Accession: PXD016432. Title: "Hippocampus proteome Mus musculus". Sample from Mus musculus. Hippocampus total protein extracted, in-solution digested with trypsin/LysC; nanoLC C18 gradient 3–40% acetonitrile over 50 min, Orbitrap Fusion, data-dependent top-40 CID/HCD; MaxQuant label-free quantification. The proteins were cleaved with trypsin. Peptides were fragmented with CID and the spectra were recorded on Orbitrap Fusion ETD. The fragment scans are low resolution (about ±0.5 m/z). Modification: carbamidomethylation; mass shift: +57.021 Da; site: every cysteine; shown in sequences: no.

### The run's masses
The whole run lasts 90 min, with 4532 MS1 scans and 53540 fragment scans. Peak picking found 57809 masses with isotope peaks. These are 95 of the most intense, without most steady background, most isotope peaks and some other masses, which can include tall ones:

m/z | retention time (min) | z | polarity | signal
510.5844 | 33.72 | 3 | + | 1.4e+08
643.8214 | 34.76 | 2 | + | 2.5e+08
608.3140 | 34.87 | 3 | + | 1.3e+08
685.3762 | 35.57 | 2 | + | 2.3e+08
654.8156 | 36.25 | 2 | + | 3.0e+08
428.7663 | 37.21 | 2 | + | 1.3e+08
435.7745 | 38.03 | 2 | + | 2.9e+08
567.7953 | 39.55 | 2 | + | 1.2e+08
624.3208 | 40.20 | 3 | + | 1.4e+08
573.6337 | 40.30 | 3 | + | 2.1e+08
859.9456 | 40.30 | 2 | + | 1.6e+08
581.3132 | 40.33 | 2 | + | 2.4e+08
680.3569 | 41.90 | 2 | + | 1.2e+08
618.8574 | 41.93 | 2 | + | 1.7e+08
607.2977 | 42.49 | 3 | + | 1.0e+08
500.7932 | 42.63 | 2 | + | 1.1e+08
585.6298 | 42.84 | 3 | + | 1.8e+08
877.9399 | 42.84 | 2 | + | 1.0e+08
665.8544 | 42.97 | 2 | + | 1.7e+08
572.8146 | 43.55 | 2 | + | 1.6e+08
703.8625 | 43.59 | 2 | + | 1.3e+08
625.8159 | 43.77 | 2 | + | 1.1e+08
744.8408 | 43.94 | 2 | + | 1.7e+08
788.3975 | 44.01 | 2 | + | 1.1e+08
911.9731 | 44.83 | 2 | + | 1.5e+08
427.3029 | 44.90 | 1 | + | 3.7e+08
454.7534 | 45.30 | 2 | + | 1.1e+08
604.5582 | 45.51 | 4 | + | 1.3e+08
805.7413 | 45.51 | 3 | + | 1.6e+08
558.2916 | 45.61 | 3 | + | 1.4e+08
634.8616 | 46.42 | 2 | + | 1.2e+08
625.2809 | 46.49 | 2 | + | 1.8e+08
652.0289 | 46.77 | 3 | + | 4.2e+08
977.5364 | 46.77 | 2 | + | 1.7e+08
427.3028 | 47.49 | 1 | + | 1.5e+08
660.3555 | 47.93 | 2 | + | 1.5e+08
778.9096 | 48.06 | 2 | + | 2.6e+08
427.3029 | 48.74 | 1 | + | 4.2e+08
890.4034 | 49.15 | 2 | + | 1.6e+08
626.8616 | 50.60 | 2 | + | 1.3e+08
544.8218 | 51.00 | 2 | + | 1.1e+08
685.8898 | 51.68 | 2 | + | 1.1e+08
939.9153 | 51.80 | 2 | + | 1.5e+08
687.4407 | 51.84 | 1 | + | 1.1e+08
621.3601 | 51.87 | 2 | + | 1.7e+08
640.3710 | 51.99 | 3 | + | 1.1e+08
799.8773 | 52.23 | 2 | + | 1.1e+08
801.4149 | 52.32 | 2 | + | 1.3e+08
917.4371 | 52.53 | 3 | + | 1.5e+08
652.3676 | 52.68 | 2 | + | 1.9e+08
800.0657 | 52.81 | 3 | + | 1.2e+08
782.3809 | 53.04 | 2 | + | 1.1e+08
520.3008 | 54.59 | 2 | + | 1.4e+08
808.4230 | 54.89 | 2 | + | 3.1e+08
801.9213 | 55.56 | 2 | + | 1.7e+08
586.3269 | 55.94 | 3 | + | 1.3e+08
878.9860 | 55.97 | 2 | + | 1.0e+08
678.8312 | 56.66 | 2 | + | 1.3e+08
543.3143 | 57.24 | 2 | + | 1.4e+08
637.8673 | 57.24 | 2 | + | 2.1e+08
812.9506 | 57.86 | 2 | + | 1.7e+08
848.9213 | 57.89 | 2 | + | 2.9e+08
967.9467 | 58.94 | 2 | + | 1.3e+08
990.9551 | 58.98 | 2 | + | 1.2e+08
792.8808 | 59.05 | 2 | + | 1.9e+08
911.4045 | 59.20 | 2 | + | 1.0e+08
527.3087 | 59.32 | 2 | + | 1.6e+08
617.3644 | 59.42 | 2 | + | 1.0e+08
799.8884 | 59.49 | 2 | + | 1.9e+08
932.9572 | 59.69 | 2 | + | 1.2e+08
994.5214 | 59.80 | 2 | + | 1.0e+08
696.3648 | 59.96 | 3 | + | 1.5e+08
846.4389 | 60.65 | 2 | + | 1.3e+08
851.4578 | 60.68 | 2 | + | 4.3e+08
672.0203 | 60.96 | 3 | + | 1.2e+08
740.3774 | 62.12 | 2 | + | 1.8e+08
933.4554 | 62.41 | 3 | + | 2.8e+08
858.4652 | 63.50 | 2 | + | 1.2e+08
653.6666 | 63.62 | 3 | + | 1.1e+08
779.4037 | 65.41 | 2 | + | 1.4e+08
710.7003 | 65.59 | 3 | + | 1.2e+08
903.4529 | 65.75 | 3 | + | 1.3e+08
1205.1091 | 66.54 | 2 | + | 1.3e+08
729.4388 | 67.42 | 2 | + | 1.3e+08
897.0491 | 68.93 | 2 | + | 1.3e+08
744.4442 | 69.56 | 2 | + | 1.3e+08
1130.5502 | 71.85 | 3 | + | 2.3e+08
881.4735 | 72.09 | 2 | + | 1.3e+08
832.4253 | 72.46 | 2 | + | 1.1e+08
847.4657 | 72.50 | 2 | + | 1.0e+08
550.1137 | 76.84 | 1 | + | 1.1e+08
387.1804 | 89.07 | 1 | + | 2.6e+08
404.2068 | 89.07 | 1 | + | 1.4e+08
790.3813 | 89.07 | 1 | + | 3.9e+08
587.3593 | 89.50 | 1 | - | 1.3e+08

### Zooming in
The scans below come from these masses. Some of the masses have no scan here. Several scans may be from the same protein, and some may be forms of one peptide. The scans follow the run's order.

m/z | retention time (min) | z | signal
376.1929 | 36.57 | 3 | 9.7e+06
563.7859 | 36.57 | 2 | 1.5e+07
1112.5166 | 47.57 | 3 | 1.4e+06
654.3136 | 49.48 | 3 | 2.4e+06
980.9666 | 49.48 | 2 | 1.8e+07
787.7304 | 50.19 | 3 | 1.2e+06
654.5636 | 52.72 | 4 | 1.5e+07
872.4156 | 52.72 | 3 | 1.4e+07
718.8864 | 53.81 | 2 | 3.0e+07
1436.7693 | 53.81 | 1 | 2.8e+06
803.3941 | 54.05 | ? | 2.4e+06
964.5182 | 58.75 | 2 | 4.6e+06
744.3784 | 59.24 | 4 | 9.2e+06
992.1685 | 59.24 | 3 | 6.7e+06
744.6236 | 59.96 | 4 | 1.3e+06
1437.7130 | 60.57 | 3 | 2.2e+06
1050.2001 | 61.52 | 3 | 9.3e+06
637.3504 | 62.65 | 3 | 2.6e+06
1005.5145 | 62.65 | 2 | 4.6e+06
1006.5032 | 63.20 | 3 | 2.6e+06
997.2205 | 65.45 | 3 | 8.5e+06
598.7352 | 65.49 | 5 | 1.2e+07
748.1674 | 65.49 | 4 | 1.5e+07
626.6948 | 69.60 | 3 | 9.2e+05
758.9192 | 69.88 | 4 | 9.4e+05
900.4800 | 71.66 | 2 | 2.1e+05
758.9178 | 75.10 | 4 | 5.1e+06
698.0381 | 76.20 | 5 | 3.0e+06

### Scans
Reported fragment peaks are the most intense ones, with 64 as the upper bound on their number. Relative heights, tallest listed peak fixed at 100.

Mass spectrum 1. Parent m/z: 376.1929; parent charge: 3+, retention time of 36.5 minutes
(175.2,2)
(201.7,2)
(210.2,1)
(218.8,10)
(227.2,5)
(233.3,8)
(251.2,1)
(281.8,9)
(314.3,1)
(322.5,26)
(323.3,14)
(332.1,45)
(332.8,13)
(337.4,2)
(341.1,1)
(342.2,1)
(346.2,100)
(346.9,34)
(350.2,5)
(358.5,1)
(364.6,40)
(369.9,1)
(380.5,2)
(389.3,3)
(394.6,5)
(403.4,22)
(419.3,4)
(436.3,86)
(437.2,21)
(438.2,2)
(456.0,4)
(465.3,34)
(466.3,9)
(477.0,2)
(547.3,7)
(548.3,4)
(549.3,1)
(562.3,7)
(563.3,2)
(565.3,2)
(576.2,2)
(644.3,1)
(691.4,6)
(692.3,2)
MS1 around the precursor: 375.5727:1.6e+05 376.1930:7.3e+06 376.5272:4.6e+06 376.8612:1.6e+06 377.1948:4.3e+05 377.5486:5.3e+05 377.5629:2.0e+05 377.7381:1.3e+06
Matched peaks: y3 (436.3); y3 2+ (218.8); y4 (565.3); y5 2+ (332.1); y6 2+ (389.3); b3 (350.2); b4 (465.3); b4 2+ (233.3); b5 (562.3); b5 2+ (281.8); b6 (691.4); b6 2+ (346.2); b7 2+ (403.4); b8 2+ (477.0); y3-NH3 (419.3); y4-H2O (547.3); y8-H2O 3+ or y8-NH3 3+ (332.8); y3 iso1 (437.2); b4 iso1 (466.3); b5 iso1 (563.3); b6 iso1 (692.3)
ID: LHVDPENFR - 99%
Source protein: Beta-globin (Hbb-bs, A8DUK4) (or a close relative)

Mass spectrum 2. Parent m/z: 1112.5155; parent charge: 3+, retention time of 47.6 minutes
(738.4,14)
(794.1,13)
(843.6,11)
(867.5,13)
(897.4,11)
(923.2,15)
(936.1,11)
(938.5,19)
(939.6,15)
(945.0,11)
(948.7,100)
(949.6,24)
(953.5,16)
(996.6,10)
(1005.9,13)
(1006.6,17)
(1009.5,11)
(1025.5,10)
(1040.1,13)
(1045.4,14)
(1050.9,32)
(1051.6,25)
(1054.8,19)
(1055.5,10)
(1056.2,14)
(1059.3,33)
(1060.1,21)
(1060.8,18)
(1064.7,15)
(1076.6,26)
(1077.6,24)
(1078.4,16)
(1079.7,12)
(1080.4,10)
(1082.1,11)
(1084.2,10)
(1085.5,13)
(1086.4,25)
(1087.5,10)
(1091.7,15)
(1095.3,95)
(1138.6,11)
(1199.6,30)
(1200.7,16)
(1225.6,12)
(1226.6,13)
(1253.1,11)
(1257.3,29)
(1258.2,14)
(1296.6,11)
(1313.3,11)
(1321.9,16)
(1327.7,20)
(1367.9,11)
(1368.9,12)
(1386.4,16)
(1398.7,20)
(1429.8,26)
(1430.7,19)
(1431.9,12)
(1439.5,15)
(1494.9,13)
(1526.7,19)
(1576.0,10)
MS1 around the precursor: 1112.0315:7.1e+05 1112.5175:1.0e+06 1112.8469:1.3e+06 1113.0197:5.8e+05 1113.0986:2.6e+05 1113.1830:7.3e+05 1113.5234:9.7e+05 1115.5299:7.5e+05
Matched peaks: y6 (738.4); y7 (867.5); y8 (938.5); y9 (1051.6); y10 (1138.6); y11 (1225.6); y12 (1296.6); y15 2+ (843.6); y17 2+ (948.7); y22 2+ (1257.3); y23 2+ (1321.9); y24 2+ (1386.4); y25 2+ (1429.8); y27 2+ (1576.0); y27 3+ (1050.9); b12 (1439.5); b24 2+ (1367.9); b18 2+ or y19 2+ (1055.5); y8 iso1 (939.6)
ID: ALYESEENCEVDPIKCTASSLAEHQANLR with an M+1 precursor - 95%
Source protein: Ras/Rap GTPase-activating protein SynGAP (Syngap1, F6SEU4)

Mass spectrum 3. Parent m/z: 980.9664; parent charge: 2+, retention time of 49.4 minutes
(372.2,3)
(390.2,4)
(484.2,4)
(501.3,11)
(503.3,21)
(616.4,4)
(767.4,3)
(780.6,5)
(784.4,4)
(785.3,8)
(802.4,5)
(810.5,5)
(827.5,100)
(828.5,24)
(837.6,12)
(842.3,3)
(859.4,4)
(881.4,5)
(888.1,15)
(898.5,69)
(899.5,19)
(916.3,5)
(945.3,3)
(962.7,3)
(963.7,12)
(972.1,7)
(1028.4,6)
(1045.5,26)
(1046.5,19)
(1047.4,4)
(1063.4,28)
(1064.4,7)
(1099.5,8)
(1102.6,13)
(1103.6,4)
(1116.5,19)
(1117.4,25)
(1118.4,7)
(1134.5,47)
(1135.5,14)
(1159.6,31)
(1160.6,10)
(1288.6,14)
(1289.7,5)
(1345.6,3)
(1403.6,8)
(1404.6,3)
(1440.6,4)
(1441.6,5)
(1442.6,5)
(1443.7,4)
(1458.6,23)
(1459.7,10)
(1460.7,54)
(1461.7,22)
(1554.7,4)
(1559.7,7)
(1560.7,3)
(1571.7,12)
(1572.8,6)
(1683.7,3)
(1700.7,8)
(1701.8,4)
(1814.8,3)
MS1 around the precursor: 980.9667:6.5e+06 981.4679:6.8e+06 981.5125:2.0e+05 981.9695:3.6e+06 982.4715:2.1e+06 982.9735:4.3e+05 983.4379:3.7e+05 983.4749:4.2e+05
Matched peaks: y3 (390.2); y4 (503.3); y5 (616.4); y7 (827.5); y8 (898.5); y9 (1045.5); y10 (1102.6); y11 (1159.6); y12 (1288.6); y13 (1403.6); y14 (1460.7); y15 (1559.7); y15 2+ (780.6); y16 2+ (837.6); y17 2+ (888.1); b5 (501.3); b8 (802.4); b9 (859.4); b10 (916.3); b11 (1063.4); b12 (1134.5); b14 (1345.6); b15 (1458.6); b16 (1571.7); b17 (1700.7); b18 (1814.8); y3-H2O (372.2); y7-NH3 (810.5); y8-NH3 (881.4); b5-NH3 (484.2); b8-H2O (784.4); b8-NH3 (785.3); b9-NH3 (842.3); b12-H2O (1116.5); b12-NH3 (1117.4); b15-H2O (1440.6); b15-NH3 (1441.6); b16-NH3 (1554.7); b17-NH3 (1683.7); precursor-H2O 2+ (972.1); y7 iso1 (828.5); y8 iso1 (899.5); y9 iso1 (1046.5); b11 iso1 (1064.4); y10 iso1 (1103.6); b12-NH3 iso1 (1118.4); b12 iso1 (1135.5); y11 iso1 (1160.6); y12 iso1 (1289.7); y13 iso1 (1404.6); b15 iso1 (1459.7); y14 iso1 (1461.7); y15 iso1 (1560.7); b16 iso1 (1572.8); b17 iso1 (1701.8)
ID: DATNVGDEGGFAPNILENK - 99%
Source protein: Alpha-enolase (Eno1, P17182)

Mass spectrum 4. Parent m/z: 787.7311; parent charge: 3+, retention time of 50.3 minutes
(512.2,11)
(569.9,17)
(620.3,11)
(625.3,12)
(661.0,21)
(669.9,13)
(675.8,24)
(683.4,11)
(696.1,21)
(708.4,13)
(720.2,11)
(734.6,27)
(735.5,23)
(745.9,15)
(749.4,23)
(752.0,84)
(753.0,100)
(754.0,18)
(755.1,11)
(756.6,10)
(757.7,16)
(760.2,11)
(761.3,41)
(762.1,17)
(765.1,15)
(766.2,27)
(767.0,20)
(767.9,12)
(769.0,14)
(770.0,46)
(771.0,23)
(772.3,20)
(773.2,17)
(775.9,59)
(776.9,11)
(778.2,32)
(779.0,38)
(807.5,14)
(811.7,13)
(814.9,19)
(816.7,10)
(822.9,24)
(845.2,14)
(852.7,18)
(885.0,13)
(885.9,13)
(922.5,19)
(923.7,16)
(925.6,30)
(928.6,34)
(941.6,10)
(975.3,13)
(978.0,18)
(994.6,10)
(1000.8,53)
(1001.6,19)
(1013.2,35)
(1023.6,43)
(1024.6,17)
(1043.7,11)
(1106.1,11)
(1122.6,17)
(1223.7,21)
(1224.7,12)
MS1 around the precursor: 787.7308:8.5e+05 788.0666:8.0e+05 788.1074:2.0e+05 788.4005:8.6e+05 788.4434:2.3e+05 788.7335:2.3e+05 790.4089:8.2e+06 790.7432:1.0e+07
Matched peaks: y6 (708.4); y7 (807.5); y8 (922.5); y9 (1023.6); y10 (1122.6); y11 (1223.7); y15 2+ (811.7); y18 2+ (975.3); y19 2+ (1043.7); b4 (512.2); b5 (625.3); b10 2+ (569.9); b11 2+ (620.3); b12 2+ (669.9); b14 2+ (778.2); b16 2+ (885.0); b17 2+ (941.6); y17 2+ or b8 (925.6); y9 iso1 (1024.6); y11 iso1 (1224.7)
ID: DCHVIDGKNVTVTDVDIVFSK - 99%
Source protein: Tubulin polymerization-promoting protein (Tppp, Q7TQD2)

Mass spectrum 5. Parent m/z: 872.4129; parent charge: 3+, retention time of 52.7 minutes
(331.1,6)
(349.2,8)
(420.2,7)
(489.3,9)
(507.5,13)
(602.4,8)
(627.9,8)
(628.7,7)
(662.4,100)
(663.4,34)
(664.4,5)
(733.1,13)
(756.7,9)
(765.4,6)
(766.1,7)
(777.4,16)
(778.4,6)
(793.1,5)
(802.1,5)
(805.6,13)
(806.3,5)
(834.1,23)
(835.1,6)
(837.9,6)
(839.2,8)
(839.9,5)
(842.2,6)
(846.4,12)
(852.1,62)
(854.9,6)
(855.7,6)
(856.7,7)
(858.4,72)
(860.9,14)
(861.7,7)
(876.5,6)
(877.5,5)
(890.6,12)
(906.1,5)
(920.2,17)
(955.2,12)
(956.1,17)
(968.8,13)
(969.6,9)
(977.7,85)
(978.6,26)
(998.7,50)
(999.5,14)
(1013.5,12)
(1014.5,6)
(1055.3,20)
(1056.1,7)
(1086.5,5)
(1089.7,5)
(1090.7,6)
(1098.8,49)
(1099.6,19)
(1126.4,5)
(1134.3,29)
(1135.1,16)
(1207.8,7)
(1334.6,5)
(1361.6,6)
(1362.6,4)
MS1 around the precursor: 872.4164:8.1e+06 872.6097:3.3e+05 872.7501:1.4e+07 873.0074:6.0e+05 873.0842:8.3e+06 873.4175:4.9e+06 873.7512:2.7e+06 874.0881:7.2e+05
Matched peaks: y5 (662.4); y6 (777.4); y7 (876.5); y8 (1013.5); y10 2+ (627.9); y13 2+ (834.1); y14 2+ (890.6); y15 2+ (955.2); y16 2+ (998.7); y17 2+ (1055.3); y18 2+ (1098.8); y18 3+ (733.1); y19 2+ (1134.3); y20 2+ (1207.8); y20 3+ (805.6); y21 3+ (839.2); b3 (349.2); b4 (420.2); b10 (1086.5); b12 (1361.6); b14 2+ (802.1); b16 2+ (920.2); b17 2+ (977.7); b19 2+ (1090.7); y7-H2O (858.4); b3-H2O (331.1); b5-H2O (489.3); b6-H2O (602.4); b14-H2O 2+ (793.1); b17-H2O 2+ (968.8); b5 or y8 2+ (507.5); y19 3+ or y12-H2O 2+ (756.7); y5 iso1 (663.4); y6 iso1 (778.4); y8 iso1 (1014.5); b12 iso1 (1362.6)
ID: [+43.0058]-GTFASLSELHCDKLHVDPENFR - 85%
Source protein: Beta-globin (Hbb-bs, A8DUK4) (or a close relative)

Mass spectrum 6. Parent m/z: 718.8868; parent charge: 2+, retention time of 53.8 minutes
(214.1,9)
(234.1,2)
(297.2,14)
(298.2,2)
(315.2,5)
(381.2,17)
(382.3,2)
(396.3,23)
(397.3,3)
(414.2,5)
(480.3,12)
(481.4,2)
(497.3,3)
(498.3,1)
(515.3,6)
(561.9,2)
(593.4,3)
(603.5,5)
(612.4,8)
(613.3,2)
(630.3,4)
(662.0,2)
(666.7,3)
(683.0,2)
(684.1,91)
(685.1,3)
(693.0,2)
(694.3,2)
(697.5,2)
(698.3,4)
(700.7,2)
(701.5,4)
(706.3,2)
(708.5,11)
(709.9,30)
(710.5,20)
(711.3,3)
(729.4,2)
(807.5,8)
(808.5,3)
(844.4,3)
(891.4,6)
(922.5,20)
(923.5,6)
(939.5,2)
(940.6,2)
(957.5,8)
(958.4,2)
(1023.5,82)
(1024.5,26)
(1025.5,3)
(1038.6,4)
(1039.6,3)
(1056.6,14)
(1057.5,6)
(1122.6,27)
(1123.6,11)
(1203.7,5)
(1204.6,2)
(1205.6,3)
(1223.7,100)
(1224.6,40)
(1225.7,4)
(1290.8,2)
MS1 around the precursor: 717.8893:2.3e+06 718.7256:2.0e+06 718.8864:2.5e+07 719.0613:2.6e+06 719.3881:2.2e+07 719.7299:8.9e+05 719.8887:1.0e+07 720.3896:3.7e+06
Relative to scan 4, the neutral mass is about 924.41 Da lighter. Recurring here: scan 4's y6, y7, y8, y9, y10 and y11.
Matched peaks: y2 (234.1); y3 (381.2); y4 (480.3); y5 (593.4); y6 (708.5); y7 (807.5); y8 (922.5); y9 (1023.5); y10 (1122.6); y11 (1223.7); y12 2+ (662.0); b2 (214.1); b3 (315.2); b4 (414.2); b5 (515.3); b6 (630.3); b7 (729.4); b8 (844.4); b9 (957.5); b10 (1056.6); b11 (1203.7); b12 (1290.8); y11-H2O (1205.6); b3-H2O (297.2); b4-H2O (396.3); b5-H2O (497.3); b9-H2O (939.5); b10-H2O (1038.6); y11 2+ or b6-H2O (612.4); precursor-H2O 2+ (709.9); y3 iso1 (382.3); y4 iso1 (481.4); y7 iso1 (808.5); y8 iso1 (923.5); b9 iso1 (958.4); y9 iso1 (1024.5); b10 iso1 (1057.5); y10 iso1 (1123.6); b11 iso1 (1204.6); y11 iso1 (1224.6)
ID: NVTVTDVDIVFSK - 99%
Source protein: Tubulin polymerization-promoting protein (Tppp, Q7TQD2)

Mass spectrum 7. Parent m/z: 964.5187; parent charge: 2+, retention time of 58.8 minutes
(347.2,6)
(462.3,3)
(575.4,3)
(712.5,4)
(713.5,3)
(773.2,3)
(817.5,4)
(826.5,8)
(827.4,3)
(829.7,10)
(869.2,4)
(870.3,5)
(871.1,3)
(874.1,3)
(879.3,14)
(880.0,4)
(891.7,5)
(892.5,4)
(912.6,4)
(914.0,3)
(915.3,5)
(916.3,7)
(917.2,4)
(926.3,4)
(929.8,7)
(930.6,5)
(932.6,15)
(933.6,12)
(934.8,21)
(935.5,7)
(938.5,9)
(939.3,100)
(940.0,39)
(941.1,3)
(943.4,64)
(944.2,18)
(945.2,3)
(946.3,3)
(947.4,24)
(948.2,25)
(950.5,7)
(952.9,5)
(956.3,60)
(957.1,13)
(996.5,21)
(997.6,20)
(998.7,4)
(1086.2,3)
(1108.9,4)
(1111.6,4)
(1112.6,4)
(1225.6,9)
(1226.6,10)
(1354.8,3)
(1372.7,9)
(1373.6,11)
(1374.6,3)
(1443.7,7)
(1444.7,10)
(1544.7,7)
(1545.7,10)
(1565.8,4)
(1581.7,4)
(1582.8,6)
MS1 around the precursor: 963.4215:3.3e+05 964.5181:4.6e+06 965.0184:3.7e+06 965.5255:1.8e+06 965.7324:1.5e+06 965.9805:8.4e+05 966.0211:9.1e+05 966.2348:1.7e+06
Matched peaks: y3 (347.2); y4 (462.3); y5 (575.4); y6 (712.5); y7 (826.5); y8 (939.3); y9 (996.5); y10 (1111.6); y11 (1225.6); y12 (1372.7); y13 (1443.7); y14 (1544.7); y15 2+ (829.7); y16 2+ (879.3); b7 (817.5); b8 (932.6); b14 (1581.7); y12-H2O (1354.8); y7 iso1 (827.4)
ID: [+43.0058]-KVITAFNDGLNHLDSLK - 70%; K[+43.0058]VITAFNDGLNHLDSLK - 20%
Source protein: Beta-globin (Hbb-bs, A8DUK4)

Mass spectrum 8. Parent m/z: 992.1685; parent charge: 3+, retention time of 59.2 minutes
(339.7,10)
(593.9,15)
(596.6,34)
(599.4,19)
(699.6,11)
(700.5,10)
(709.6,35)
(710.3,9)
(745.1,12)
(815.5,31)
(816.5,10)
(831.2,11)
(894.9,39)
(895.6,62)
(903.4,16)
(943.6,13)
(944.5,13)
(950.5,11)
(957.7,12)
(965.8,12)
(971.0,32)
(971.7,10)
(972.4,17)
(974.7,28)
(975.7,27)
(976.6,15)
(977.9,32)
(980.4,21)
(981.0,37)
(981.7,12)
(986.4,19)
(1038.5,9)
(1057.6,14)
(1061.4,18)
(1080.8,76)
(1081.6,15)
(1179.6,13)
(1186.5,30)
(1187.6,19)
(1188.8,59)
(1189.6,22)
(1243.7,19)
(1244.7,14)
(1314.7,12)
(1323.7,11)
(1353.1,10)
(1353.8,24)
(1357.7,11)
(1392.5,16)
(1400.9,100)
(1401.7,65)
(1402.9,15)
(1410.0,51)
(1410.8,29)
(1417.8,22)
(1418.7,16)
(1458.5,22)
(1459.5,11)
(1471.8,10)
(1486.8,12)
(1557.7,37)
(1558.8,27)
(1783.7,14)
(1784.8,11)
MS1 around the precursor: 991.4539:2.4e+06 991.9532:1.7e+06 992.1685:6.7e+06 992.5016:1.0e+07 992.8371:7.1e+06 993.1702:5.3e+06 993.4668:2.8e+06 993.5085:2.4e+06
Matched peaks: y5 2+ (339.7); y10 2+ (596.6); y12 (1417.8); y12 2+ (709.6); y13 2+ (745.1); y15 2+ (831.2); y17 2+ (894.9); y21 2+ (1080.8); y23 2+ (1188.8); y26 2+ (1353.1); y27 2+ (1410.0); b5 (599.4); b7 (815.5); b9 (943.6); b10 (1057.6); b11 (1186.5); b11 2+ (593.9); b12 (1243.7); b13 (1314.7); b15 (1486.8); b16 (1557.7); b18 (1783.7); b27 2+ (1400.9); y7-NH3 (903.4); y13-NH3 (1471.8); y18-H2O 2+ (950.5); y23-H2O 2+ (1179.6); b14-H2O 2+ (699.6); precursor-H2O 3+ (986.4); b7 iso1 (816.5); b11 iso1 (1187.6); b12 iso1 (1244.7); y12 iso1 (1418.7); b16 iso1 (1558.8); b18 iso1 (1784.8)
ID: RLSLESEGANEGATAAPELSALEEAFRR - 99%
Source protein: Tubulin polymerization-promoting protein (Tppp, Q7TQD2)

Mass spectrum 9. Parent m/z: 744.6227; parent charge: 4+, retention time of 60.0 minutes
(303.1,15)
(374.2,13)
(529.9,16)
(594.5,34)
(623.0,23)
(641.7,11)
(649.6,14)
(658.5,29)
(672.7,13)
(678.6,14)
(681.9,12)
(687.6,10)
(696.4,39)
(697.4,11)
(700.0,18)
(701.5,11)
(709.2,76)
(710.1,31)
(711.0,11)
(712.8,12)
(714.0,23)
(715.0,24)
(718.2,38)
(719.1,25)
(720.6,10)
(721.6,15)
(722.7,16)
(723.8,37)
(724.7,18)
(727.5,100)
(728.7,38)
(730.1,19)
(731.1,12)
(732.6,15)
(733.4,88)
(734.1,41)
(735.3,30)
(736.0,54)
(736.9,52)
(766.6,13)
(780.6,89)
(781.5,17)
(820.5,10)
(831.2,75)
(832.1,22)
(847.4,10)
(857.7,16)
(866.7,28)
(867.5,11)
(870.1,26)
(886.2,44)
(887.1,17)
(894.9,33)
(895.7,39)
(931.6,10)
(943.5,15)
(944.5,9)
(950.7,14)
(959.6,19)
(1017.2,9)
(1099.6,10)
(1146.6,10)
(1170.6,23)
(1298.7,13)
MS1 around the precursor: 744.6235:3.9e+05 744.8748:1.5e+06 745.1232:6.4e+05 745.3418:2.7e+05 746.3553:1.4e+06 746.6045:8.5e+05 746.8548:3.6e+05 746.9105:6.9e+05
Relative to scan 8, the neutral mass is about 0.98 Da heavier. The peaks in common include scan 8's b9, y15 2+ and y17 2+.
Matched peaks: y14 2+ (780.6); y15 2+ (831.2); y16 2+ (866.7); y17 2+ (894.9); y18 2+ (959.6); y19 2+ (1017.2); b9 (943.5); b10 2+ (529.9); b11 2+ (594.5); b12 2+ (623.0); b14 2+ (709.2); b11-NH3 (1170.6); b13-NH3 (1298.7); b14-H2O 2+ (700.0); y19 3+ or y5 (678.6); b9 iso1 (944.5)
ID: RLSLESEGAN[+0.9840]EGATAAPELSALEEAFRR - 80%
Source protein: Tubulin polymerization-promoting protein (Tppp, Q7TQD2), if the peptide is right

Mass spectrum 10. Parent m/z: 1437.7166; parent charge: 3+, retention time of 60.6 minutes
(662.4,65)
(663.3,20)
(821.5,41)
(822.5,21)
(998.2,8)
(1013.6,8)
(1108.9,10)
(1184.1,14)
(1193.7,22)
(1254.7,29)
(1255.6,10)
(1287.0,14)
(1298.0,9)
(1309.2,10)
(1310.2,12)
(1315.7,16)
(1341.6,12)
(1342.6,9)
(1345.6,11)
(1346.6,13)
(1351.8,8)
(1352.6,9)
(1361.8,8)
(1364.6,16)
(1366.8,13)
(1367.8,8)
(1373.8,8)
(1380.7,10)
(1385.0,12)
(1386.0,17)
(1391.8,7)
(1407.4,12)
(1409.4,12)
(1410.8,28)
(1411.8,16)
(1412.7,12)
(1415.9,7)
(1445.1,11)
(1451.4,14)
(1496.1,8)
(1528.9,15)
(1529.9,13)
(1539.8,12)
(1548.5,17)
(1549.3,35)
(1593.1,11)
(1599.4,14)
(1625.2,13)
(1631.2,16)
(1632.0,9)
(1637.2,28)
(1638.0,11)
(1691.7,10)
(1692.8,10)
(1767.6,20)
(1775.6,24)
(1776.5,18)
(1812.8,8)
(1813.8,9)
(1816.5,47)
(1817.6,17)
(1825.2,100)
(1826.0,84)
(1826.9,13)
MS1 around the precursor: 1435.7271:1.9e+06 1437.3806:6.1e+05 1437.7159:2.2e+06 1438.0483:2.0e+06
Matched peaks: y5 (662.4); y8 (1013.6); y10 (1254.7); y22 2+ (1287.0); y24 2+ (1407.4); y31 2+ (1775.6); y36 3+ (1366.8); b13 (1410.8); b28 2+ (1528.9); b29 2+ (1593.1); b32 2+ (1767.6); b33 2+ (1825.2); y11-H2O (1351.8); y5 iso1 (663.3); y10 iso1 (1255.6); b13 iso1 (1411.8)
ID: VITAFNDGLNHLDSLKGTFASLSELHCDKLHVDPENFR with an M+1 precursor - 80%; VITAFNDGLN[+0.9840]HLDSLKGTFASLSELHCDKLHVDPENFR - 5%
Source protein: Beta-globin (Hbb-bs, A8DUK4)

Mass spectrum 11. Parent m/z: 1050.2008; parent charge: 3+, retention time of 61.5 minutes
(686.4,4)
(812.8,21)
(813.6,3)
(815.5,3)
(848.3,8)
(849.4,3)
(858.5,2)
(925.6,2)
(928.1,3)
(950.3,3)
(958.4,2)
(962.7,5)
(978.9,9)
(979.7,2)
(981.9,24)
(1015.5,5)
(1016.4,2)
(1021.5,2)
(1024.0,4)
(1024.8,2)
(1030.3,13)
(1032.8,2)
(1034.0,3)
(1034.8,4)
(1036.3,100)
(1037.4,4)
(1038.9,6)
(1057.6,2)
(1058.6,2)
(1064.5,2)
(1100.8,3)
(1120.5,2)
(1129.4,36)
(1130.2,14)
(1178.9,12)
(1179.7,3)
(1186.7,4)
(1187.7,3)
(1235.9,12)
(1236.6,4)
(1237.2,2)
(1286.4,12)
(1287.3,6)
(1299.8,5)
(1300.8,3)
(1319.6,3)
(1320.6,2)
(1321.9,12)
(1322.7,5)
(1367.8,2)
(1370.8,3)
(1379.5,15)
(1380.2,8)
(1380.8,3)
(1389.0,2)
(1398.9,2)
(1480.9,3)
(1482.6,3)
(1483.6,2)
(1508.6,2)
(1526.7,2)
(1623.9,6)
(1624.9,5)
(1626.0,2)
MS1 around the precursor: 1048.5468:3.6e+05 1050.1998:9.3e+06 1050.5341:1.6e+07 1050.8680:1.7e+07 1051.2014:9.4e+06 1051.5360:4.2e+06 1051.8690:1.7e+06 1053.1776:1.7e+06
Matched peaks: y6 (686.4); y7 (815.5); y9 (1057.6); y10 (1186.7); y11 (1299.8); y14 (1623.9); y14 2+ (812.8); y15 2+ (848.3); y18 2+ (978.9); y20 2+ (1100.8); y21 2+ (1129.4); y22 2+ (1178.9); y23 2+ (1235.9); y24 2+ (1286.4); y25 2+ (1321.9); b10 (1064.5); b19 2+ (981.9); a10 (1036.3); y26 2+ or b26-H2O 2+ (1379.5); y9 iso1 (1058.6); y10 iso1 (1187.7); y11 iso1 (1300.8); y14 iso1 (1624.9)
ID: [+43.0058]-YGKDATNVGDEGGFAPNILENKEALELLK - 80%
Source protein: Alpha-enolase (Eno1, P17182), if the peptide is right

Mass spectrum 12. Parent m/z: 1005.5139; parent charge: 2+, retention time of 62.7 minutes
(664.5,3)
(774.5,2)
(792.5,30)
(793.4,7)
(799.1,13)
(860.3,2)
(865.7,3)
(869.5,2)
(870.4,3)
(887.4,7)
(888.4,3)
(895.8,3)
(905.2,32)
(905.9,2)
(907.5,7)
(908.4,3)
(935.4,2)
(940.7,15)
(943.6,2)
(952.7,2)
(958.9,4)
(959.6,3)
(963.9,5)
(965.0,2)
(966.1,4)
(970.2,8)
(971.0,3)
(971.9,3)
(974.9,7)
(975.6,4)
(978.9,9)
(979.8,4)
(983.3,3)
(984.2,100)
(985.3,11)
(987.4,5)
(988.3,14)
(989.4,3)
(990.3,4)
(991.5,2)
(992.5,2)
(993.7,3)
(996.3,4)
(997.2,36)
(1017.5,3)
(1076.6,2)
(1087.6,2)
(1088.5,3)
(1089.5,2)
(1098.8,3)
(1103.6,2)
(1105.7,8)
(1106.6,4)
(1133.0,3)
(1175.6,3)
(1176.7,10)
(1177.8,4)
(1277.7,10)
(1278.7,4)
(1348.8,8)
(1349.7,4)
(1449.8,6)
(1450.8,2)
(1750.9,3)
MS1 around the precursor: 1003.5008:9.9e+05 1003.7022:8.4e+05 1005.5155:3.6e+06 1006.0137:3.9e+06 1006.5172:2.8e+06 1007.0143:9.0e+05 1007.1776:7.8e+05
Matched peaks: y5 (664.5); y7 (792.5); y8 (907.5); y10 (1105.7); y11 (1176.7); y12 (1277.7); y13 (1348.8); y14 (1449.8); y15 2+ (799.1); y17 2+ (905.2); y18 2+ (940.7); b11 (1103.6); b17 (1750.9); y7-H2O (774.5); y10-H2O (1087.6); y10-NH3 (1088.5); b9-H2O (887.4); y7 iso1 (793.4); b9-H2O iso1 (888.4); y8 iso1 (908.4); y10-NH3 iso1 (1089.5); y10 iso1 (1106.6); y11 iso1 (1177.8); y12 iso1 (1278.7); y13 iso1 (1349.7); y14 iso1 (1450.8)
ID: [+43.0058]-SAPDFTATAVVDGAFKEIK - 80%
Source protein: Peroxiredoxin-2 (Prdx2, Q61171), if the peptide is right

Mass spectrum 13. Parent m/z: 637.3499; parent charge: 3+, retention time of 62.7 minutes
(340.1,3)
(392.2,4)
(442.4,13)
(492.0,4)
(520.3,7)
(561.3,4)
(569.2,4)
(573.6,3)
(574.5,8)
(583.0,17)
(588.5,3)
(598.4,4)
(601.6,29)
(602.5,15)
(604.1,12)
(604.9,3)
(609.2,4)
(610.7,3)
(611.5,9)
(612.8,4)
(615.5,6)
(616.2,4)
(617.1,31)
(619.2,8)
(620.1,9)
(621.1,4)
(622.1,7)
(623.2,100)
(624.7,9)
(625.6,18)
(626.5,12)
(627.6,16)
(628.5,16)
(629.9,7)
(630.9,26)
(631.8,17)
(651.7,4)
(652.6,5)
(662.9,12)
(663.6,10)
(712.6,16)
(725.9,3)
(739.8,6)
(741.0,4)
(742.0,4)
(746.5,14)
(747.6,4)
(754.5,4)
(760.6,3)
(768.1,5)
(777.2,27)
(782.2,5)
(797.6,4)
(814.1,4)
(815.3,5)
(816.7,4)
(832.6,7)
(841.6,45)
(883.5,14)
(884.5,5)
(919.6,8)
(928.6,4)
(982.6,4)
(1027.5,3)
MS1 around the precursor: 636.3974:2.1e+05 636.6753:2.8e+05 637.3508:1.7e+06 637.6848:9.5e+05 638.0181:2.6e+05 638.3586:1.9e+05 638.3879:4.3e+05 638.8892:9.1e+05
Matched peaks: y4 (392.2); y5 (520.3); y7 (746.5); y8 (883.5); y9 (982.6); y9 2+ (492.0); y12 2+ (627.6); y13 2+ (662.9); y14 2+ (712.6); y15 2+ (777.2); y16 2+ (841.6); y17 3+ (604.1); b8 (815.3); b9 (928.6); b10 (1027.5); b11 2+ (583.0); b3-H2O (340.1); y8 2+ or y13 3+ (442.4); y7 iso1 (747.6); y8 iso1 (884.5)
ID: [+43.0058]-GKEEVASALVHILQSTGK - 85%; GK[+43.0058]EEVASALVHILQSTGK - 5%
Source protein: Ras/Rap GTPase-activating protein SynGAP (Syngap1, F6SEU4)

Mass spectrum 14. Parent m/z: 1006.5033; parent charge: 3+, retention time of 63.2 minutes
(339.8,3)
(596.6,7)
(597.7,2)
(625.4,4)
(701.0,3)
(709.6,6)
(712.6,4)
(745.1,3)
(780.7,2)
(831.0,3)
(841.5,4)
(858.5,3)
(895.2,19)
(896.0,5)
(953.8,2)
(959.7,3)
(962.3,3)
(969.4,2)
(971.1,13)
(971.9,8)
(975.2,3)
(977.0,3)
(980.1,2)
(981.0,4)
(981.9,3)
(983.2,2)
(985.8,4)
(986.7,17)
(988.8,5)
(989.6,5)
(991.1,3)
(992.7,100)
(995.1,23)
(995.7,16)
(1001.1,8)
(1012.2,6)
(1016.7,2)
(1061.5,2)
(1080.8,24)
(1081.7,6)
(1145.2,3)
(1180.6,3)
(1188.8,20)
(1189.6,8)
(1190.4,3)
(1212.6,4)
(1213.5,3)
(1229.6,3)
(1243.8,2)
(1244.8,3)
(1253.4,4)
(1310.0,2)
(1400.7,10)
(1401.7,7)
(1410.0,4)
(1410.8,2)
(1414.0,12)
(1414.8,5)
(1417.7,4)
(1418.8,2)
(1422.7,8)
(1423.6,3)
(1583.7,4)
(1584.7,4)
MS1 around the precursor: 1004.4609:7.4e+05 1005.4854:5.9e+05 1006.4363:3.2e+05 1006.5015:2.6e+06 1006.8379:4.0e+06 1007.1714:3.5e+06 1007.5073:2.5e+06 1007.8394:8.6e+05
Compared with scan 8, the neutral mass is about 43.00 Da heavier. Shared peaks include that scan's y5 2+, y12, y13 2+, y15 2+, y17 2+, y21 2+, y23 2+ and y27 2+. Moved by the same mass: that scan's b7 to 858.5, b9 to 986.7, b11 to 1229.6.
Matched peaks: y5 2+ (339.8); y12 (1417.7); y13 2+ (745.1); y15 2+ (831.0); y17 2+ (895.2); y18 2+ (959.7); y19 2+ (1016.7); y21 2+ (1080.8); y22 2+ (1145.2); y23 2+ (1188.8); y24 2+ (1253.4); y27 2+ (1410.0); b7 (858.5); b9 (986.7); b11 (1229.6); y9-NH3 (1061.5); b5-NH3 (625.4); b7-NH3 (841.5); b9-NH3 (969.4); b11-NH3 (1212.6); y12-NH3 or y27-H2O 2+ (1400.7); b11-NH3 iso1 (1213.5); y12 iso1 (1418.8)
ID: [+43.0058]-RLSLESEGANEGATAAPELSALEEAFRR - 85%
Source protein: Tubulin polymerization-promoting protein (Tppp, Q7TQD2)

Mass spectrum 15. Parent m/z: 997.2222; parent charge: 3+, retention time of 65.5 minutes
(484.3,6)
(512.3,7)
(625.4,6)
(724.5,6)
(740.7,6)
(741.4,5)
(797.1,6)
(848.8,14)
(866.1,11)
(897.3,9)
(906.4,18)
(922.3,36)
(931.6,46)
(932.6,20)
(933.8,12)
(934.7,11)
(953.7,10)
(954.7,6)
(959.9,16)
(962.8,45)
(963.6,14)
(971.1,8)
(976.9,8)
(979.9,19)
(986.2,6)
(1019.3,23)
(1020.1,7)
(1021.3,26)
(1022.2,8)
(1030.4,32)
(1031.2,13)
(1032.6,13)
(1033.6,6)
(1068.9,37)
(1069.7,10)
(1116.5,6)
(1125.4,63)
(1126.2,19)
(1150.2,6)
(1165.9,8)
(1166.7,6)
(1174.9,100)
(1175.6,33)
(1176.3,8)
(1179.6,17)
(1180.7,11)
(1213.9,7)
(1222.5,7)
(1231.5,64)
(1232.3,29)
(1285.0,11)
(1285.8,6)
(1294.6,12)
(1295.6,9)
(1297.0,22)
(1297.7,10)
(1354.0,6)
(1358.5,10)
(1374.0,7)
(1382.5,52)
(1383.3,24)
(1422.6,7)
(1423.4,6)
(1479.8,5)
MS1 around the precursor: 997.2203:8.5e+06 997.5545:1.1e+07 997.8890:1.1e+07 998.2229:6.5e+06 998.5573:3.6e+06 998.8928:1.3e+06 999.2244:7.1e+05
Matched peaks: y9 (931.6); y10 (1032.6); y11 (1179.6); y12 (1294.6); y14 (1479.8); y14 2+ (740.7); y15 2+ (797.1); y17 2+ (933.8); y18 2+ (962.8); y19 2+ (1019.3); y20 2+ (1068.9); y21 2+ (1125.4); y22 2+ (1174.9); y23 2+ (1231.5); y24 2+ (1297.0); y25 2+ (1354.0); y26 2+ (1382.5); y26 3+ (922.3); y27 3+ (959.9); b7 (741.4); b16 2+ (848.8); b17 2+ (906.4); b18 2+ (979.9); b19 2+ (1030.4); b23 2+ (1213.9); b25 2+ (1285.0); b26 2+ (1358.5); y22-H2O 2+ (1165.9); b5-NH3 (512.3); b6-NH3 (625.4); b7-NH3 (724.5); b19-H2O 2+ (1021.3); b9 or y18-H2O 2+ (953.7); y9 iso1 (932.6); y10 iso1 (1033.6); y11 iso1 (1180.7); y12 iso1 (1295.6)
ID: LLGNMIVIVLGHHLGKDFTPAAQAAFQK - 99%
Source protein: Beta-globin (Hbb-bs, A8DUK4)

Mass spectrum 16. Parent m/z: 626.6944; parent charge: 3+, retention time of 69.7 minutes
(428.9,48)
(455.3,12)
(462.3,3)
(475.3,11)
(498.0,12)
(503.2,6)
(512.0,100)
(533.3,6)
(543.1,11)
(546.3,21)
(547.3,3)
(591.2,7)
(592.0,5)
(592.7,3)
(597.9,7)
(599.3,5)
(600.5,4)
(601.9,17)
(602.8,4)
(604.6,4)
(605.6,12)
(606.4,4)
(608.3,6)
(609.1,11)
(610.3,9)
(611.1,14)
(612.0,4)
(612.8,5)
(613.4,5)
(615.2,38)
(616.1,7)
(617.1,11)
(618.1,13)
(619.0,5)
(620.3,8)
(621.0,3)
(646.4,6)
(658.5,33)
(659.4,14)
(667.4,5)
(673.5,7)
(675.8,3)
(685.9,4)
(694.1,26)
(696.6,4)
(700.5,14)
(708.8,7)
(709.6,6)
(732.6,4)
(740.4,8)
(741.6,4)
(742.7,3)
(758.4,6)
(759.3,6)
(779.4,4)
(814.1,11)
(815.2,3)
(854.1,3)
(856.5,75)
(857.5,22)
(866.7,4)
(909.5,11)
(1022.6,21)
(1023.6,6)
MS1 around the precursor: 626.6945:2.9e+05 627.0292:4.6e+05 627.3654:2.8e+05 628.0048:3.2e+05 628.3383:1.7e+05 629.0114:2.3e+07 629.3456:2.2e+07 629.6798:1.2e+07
Matched peaks: y4 (462.3); y5 (533.3); y6 (646.4); y8 (856.5); y8 2+ (428.9); y14 2+ (732.6); y17 2+ (854.1); b9 (909.5); b9 2+ (455.3); b10 (1022.6); b10 2+ (512.0); b12 2+ (617.1); b13 2+ (673.5); y8 iso1 (857.5); b10 iso1 (1023.6)
ID: [+43.0058]-KEGGLGPLNIPLLADVTK - 75%; K[+43.0058]EGGLGPLNIPLLADVTK - 5%
Source protein: Peroxiredoxin-2 (Prdx2, Q61171), if the peptide is right

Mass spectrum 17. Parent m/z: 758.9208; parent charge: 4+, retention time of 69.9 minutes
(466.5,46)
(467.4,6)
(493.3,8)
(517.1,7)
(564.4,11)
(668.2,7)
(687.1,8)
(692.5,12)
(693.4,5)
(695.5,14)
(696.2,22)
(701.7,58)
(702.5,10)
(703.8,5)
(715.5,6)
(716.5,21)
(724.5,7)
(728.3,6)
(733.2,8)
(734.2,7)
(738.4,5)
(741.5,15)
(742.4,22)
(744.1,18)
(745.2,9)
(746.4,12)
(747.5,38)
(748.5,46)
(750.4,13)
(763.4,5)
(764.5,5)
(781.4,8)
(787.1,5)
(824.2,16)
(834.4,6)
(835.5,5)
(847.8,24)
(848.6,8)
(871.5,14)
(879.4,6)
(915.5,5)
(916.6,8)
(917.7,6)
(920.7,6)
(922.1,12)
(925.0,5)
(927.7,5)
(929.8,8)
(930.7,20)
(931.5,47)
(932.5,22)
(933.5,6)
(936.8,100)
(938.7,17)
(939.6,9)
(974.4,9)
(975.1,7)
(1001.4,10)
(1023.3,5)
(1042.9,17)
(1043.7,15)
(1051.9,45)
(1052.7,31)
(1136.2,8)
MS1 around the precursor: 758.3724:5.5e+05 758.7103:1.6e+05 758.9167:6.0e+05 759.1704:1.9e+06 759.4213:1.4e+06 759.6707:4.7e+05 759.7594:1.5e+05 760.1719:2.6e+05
Matched peaks: no ion series assigned
ID: no peptide assigned

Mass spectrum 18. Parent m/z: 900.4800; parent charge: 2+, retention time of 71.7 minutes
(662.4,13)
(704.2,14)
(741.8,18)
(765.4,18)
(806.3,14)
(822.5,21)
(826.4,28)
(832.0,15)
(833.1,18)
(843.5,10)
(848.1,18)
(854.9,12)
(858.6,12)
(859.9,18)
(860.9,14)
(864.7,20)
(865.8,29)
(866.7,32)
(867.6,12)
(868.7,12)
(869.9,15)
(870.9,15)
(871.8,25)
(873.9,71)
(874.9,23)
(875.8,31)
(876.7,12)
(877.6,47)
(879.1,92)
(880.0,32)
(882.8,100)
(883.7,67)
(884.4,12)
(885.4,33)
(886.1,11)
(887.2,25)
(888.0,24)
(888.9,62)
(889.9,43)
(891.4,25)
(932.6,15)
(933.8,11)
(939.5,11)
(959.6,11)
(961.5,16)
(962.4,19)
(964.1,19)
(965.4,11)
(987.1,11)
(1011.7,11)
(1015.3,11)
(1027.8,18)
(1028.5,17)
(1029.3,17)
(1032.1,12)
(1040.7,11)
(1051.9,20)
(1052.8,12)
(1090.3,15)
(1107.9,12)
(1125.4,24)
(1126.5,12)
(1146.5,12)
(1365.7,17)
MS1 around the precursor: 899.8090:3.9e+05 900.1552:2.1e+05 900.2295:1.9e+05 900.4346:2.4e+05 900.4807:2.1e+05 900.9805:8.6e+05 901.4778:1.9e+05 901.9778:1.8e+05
Matched peaks: no ion series assigned
ID: unknown

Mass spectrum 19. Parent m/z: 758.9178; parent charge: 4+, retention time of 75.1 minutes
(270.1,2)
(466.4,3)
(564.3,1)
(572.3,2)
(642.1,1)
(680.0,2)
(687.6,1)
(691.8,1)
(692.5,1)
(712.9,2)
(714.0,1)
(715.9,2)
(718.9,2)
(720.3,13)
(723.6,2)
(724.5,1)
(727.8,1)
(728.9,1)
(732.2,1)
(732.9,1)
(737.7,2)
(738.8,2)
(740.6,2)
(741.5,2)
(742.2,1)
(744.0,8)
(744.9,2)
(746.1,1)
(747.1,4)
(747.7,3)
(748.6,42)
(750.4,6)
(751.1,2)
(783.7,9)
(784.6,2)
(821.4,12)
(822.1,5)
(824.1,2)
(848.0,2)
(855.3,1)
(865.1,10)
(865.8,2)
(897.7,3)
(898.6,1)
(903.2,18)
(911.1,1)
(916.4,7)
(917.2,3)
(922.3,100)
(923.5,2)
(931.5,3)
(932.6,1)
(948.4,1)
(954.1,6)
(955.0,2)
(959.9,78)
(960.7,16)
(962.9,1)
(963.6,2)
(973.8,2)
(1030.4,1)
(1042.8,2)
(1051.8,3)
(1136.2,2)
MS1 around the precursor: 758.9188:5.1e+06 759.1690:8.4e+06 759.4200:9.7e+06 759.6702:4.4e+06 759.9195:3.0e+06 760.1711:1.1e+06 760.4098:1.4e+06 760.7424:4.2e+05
Relative to scan 15, this peptide measures about 43.00 Da heavier. The peaks in common include that scan's y9, y14 2+, y26 3+ and y27 3+. Moved by the same mass, divided by the ion's charge: that scan's b19 2+ to 1051.8.
Matched peaks: y9 (931.5); y9 2+ (466.4); y14 2+ (740.6); y22 3+ (783.7); y23 3+ (821.4); y25 3+ (903.2); y26 3+ (922.3); y27 3+ (959.9); b5 (572.3); b8 (897.7); b19 2+ (1051.8); b8 iso1 (898.6); y9 iso1 (932.6)
ID: [+43.0058]-LLGNMIVIVLGHHLGKDFTPAAQAAFQK - 60%
Source protein: Beta-globin (Hbb-bs, A8DUK4), if the peptide is right

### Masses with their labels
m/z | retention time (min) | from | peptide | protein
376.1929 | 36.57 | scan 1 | LHVDPENFR | Hbb-bs (or a close relative)
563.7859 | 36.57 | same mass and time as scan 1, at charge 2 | LHVDPENFR | Hbb-bs (or a close relative)
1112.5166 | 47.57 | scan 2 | ALYESEENCEVDPIKCTASSLAEHQANLR with an M+1 precursor | Syngap1
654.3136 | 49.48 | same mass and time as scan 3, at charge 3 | DATNVGDEGGFAPNILENK | Eno1
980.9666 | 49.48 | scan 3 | DATNVGDEGGFAPNILENK | Eno1
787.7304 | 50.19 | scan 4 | DCHVIDGKNVTVTDVDIVFSK | Tppp
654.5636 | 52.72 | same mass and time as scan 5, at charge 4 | [+43.0058]-GTFASLSELHCDKLHVDPENFR | Hbb-bs (or a close relative)
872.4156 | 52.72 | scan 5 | [+43.0058]-GTFASLSELHCDKLHVDPENFR | Hbb-bs (or a close relative)
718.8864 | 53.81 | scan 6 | NVTVTDVDIVFSK | Tppp
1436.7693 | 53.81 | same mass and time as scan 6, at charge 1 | NVTVTDVDIVFSK | Tppp
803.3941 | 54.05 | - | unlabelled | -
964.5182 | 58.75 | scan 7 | [+43.0058]-KVITAFNDGLNHLDSLK (site uncertain) | Hbb-bs
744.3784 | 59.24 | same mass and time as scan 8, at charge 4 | RLSLESEGANEGATAAPELSALEEAFRR | Tppp
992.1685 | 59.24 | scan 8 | RLSLESEGANEGATAAPELSALEEAFRR | Tppp
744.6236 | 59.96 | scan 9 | RLSLESEGAN[+0.9840]EGATAAPELSALEEAFRR (uncertain) | Tppp, if the peptide is right
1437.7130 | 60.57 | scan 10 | VITAFNDGLNHLDSLKGTFASLSELHCDKLHVDPENFR with an M+1 precursor (uncertain) | Hbb-bs
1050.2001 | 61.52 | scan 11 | [+43.0058]-YGKDATNVGDEGGFAPNILENKEALELLK (uncertain) | Eno1, if the peptide is right
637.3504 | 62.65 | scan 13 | [+43.0058]-GKEEVASALVHILQSTGK (site uncertain) | Syngap1
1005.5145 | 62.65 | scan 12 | [+43.0058]-SAPDFTATAVVDGAFKEIK (uncertain) | Prdx2, if the peptide is right
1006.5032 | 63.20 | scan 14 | [+43.0058]-RLSLESEGANEGATAAPELSALEEAFRR | Tppp
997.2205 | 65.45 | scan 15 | LLGNMIVIVLGHHLGKDFTPAAQAAFQK | Hbb-bs
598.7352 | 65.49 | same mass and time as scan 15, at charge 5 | LLGNMIVIVLGHHLGKDFTPAAQAAFQK | Hbb-bs
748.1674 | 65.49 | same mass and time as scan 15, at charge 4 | LLGNMIVIVLGHHLGKDFTPAAQAAFQK | Hbb-bs
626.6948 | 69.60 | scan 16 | [+43.0058]-KEGGLGPLNIPLLADVTK (uncertain) | Prdx2, if the peptide is right
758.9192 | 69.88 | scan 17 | unlabelled | -
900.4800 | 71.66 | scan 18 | unlabelled | -
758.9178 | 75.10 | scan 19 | [+43.0058]-LLGNMIVIVLGHHLGKDFTPAAQAAFQK (uncertain) | Hbb-bs, if the peptide is right
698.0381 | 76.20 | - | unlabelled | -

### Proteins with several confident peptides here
- Scans 1, 5, 7, 10 and 15: 5 peptides of Beta-globin (Hbb-bs, A8DUK4). These scans cover residues 67-133 of its 147 residues. 2 of the peptides could also come from a close relative. Scan 19 may belong here too.
- Scans 2 and 13: 2 peptides of Ras/Rap GTPase-activating protein SynGAP (Syngap1, F6SEU4). These scans cover residues 443-460 and 516-544 of its 1340 residues.
- Scans 4, 6, 8 and 14: 3 peptides of Tubulin polymerization-promoting protein (Tppp, Q7TQD2). These scans cover residues 29-56 and 81-101 of its 218 residues. Scan 9 may belong here too.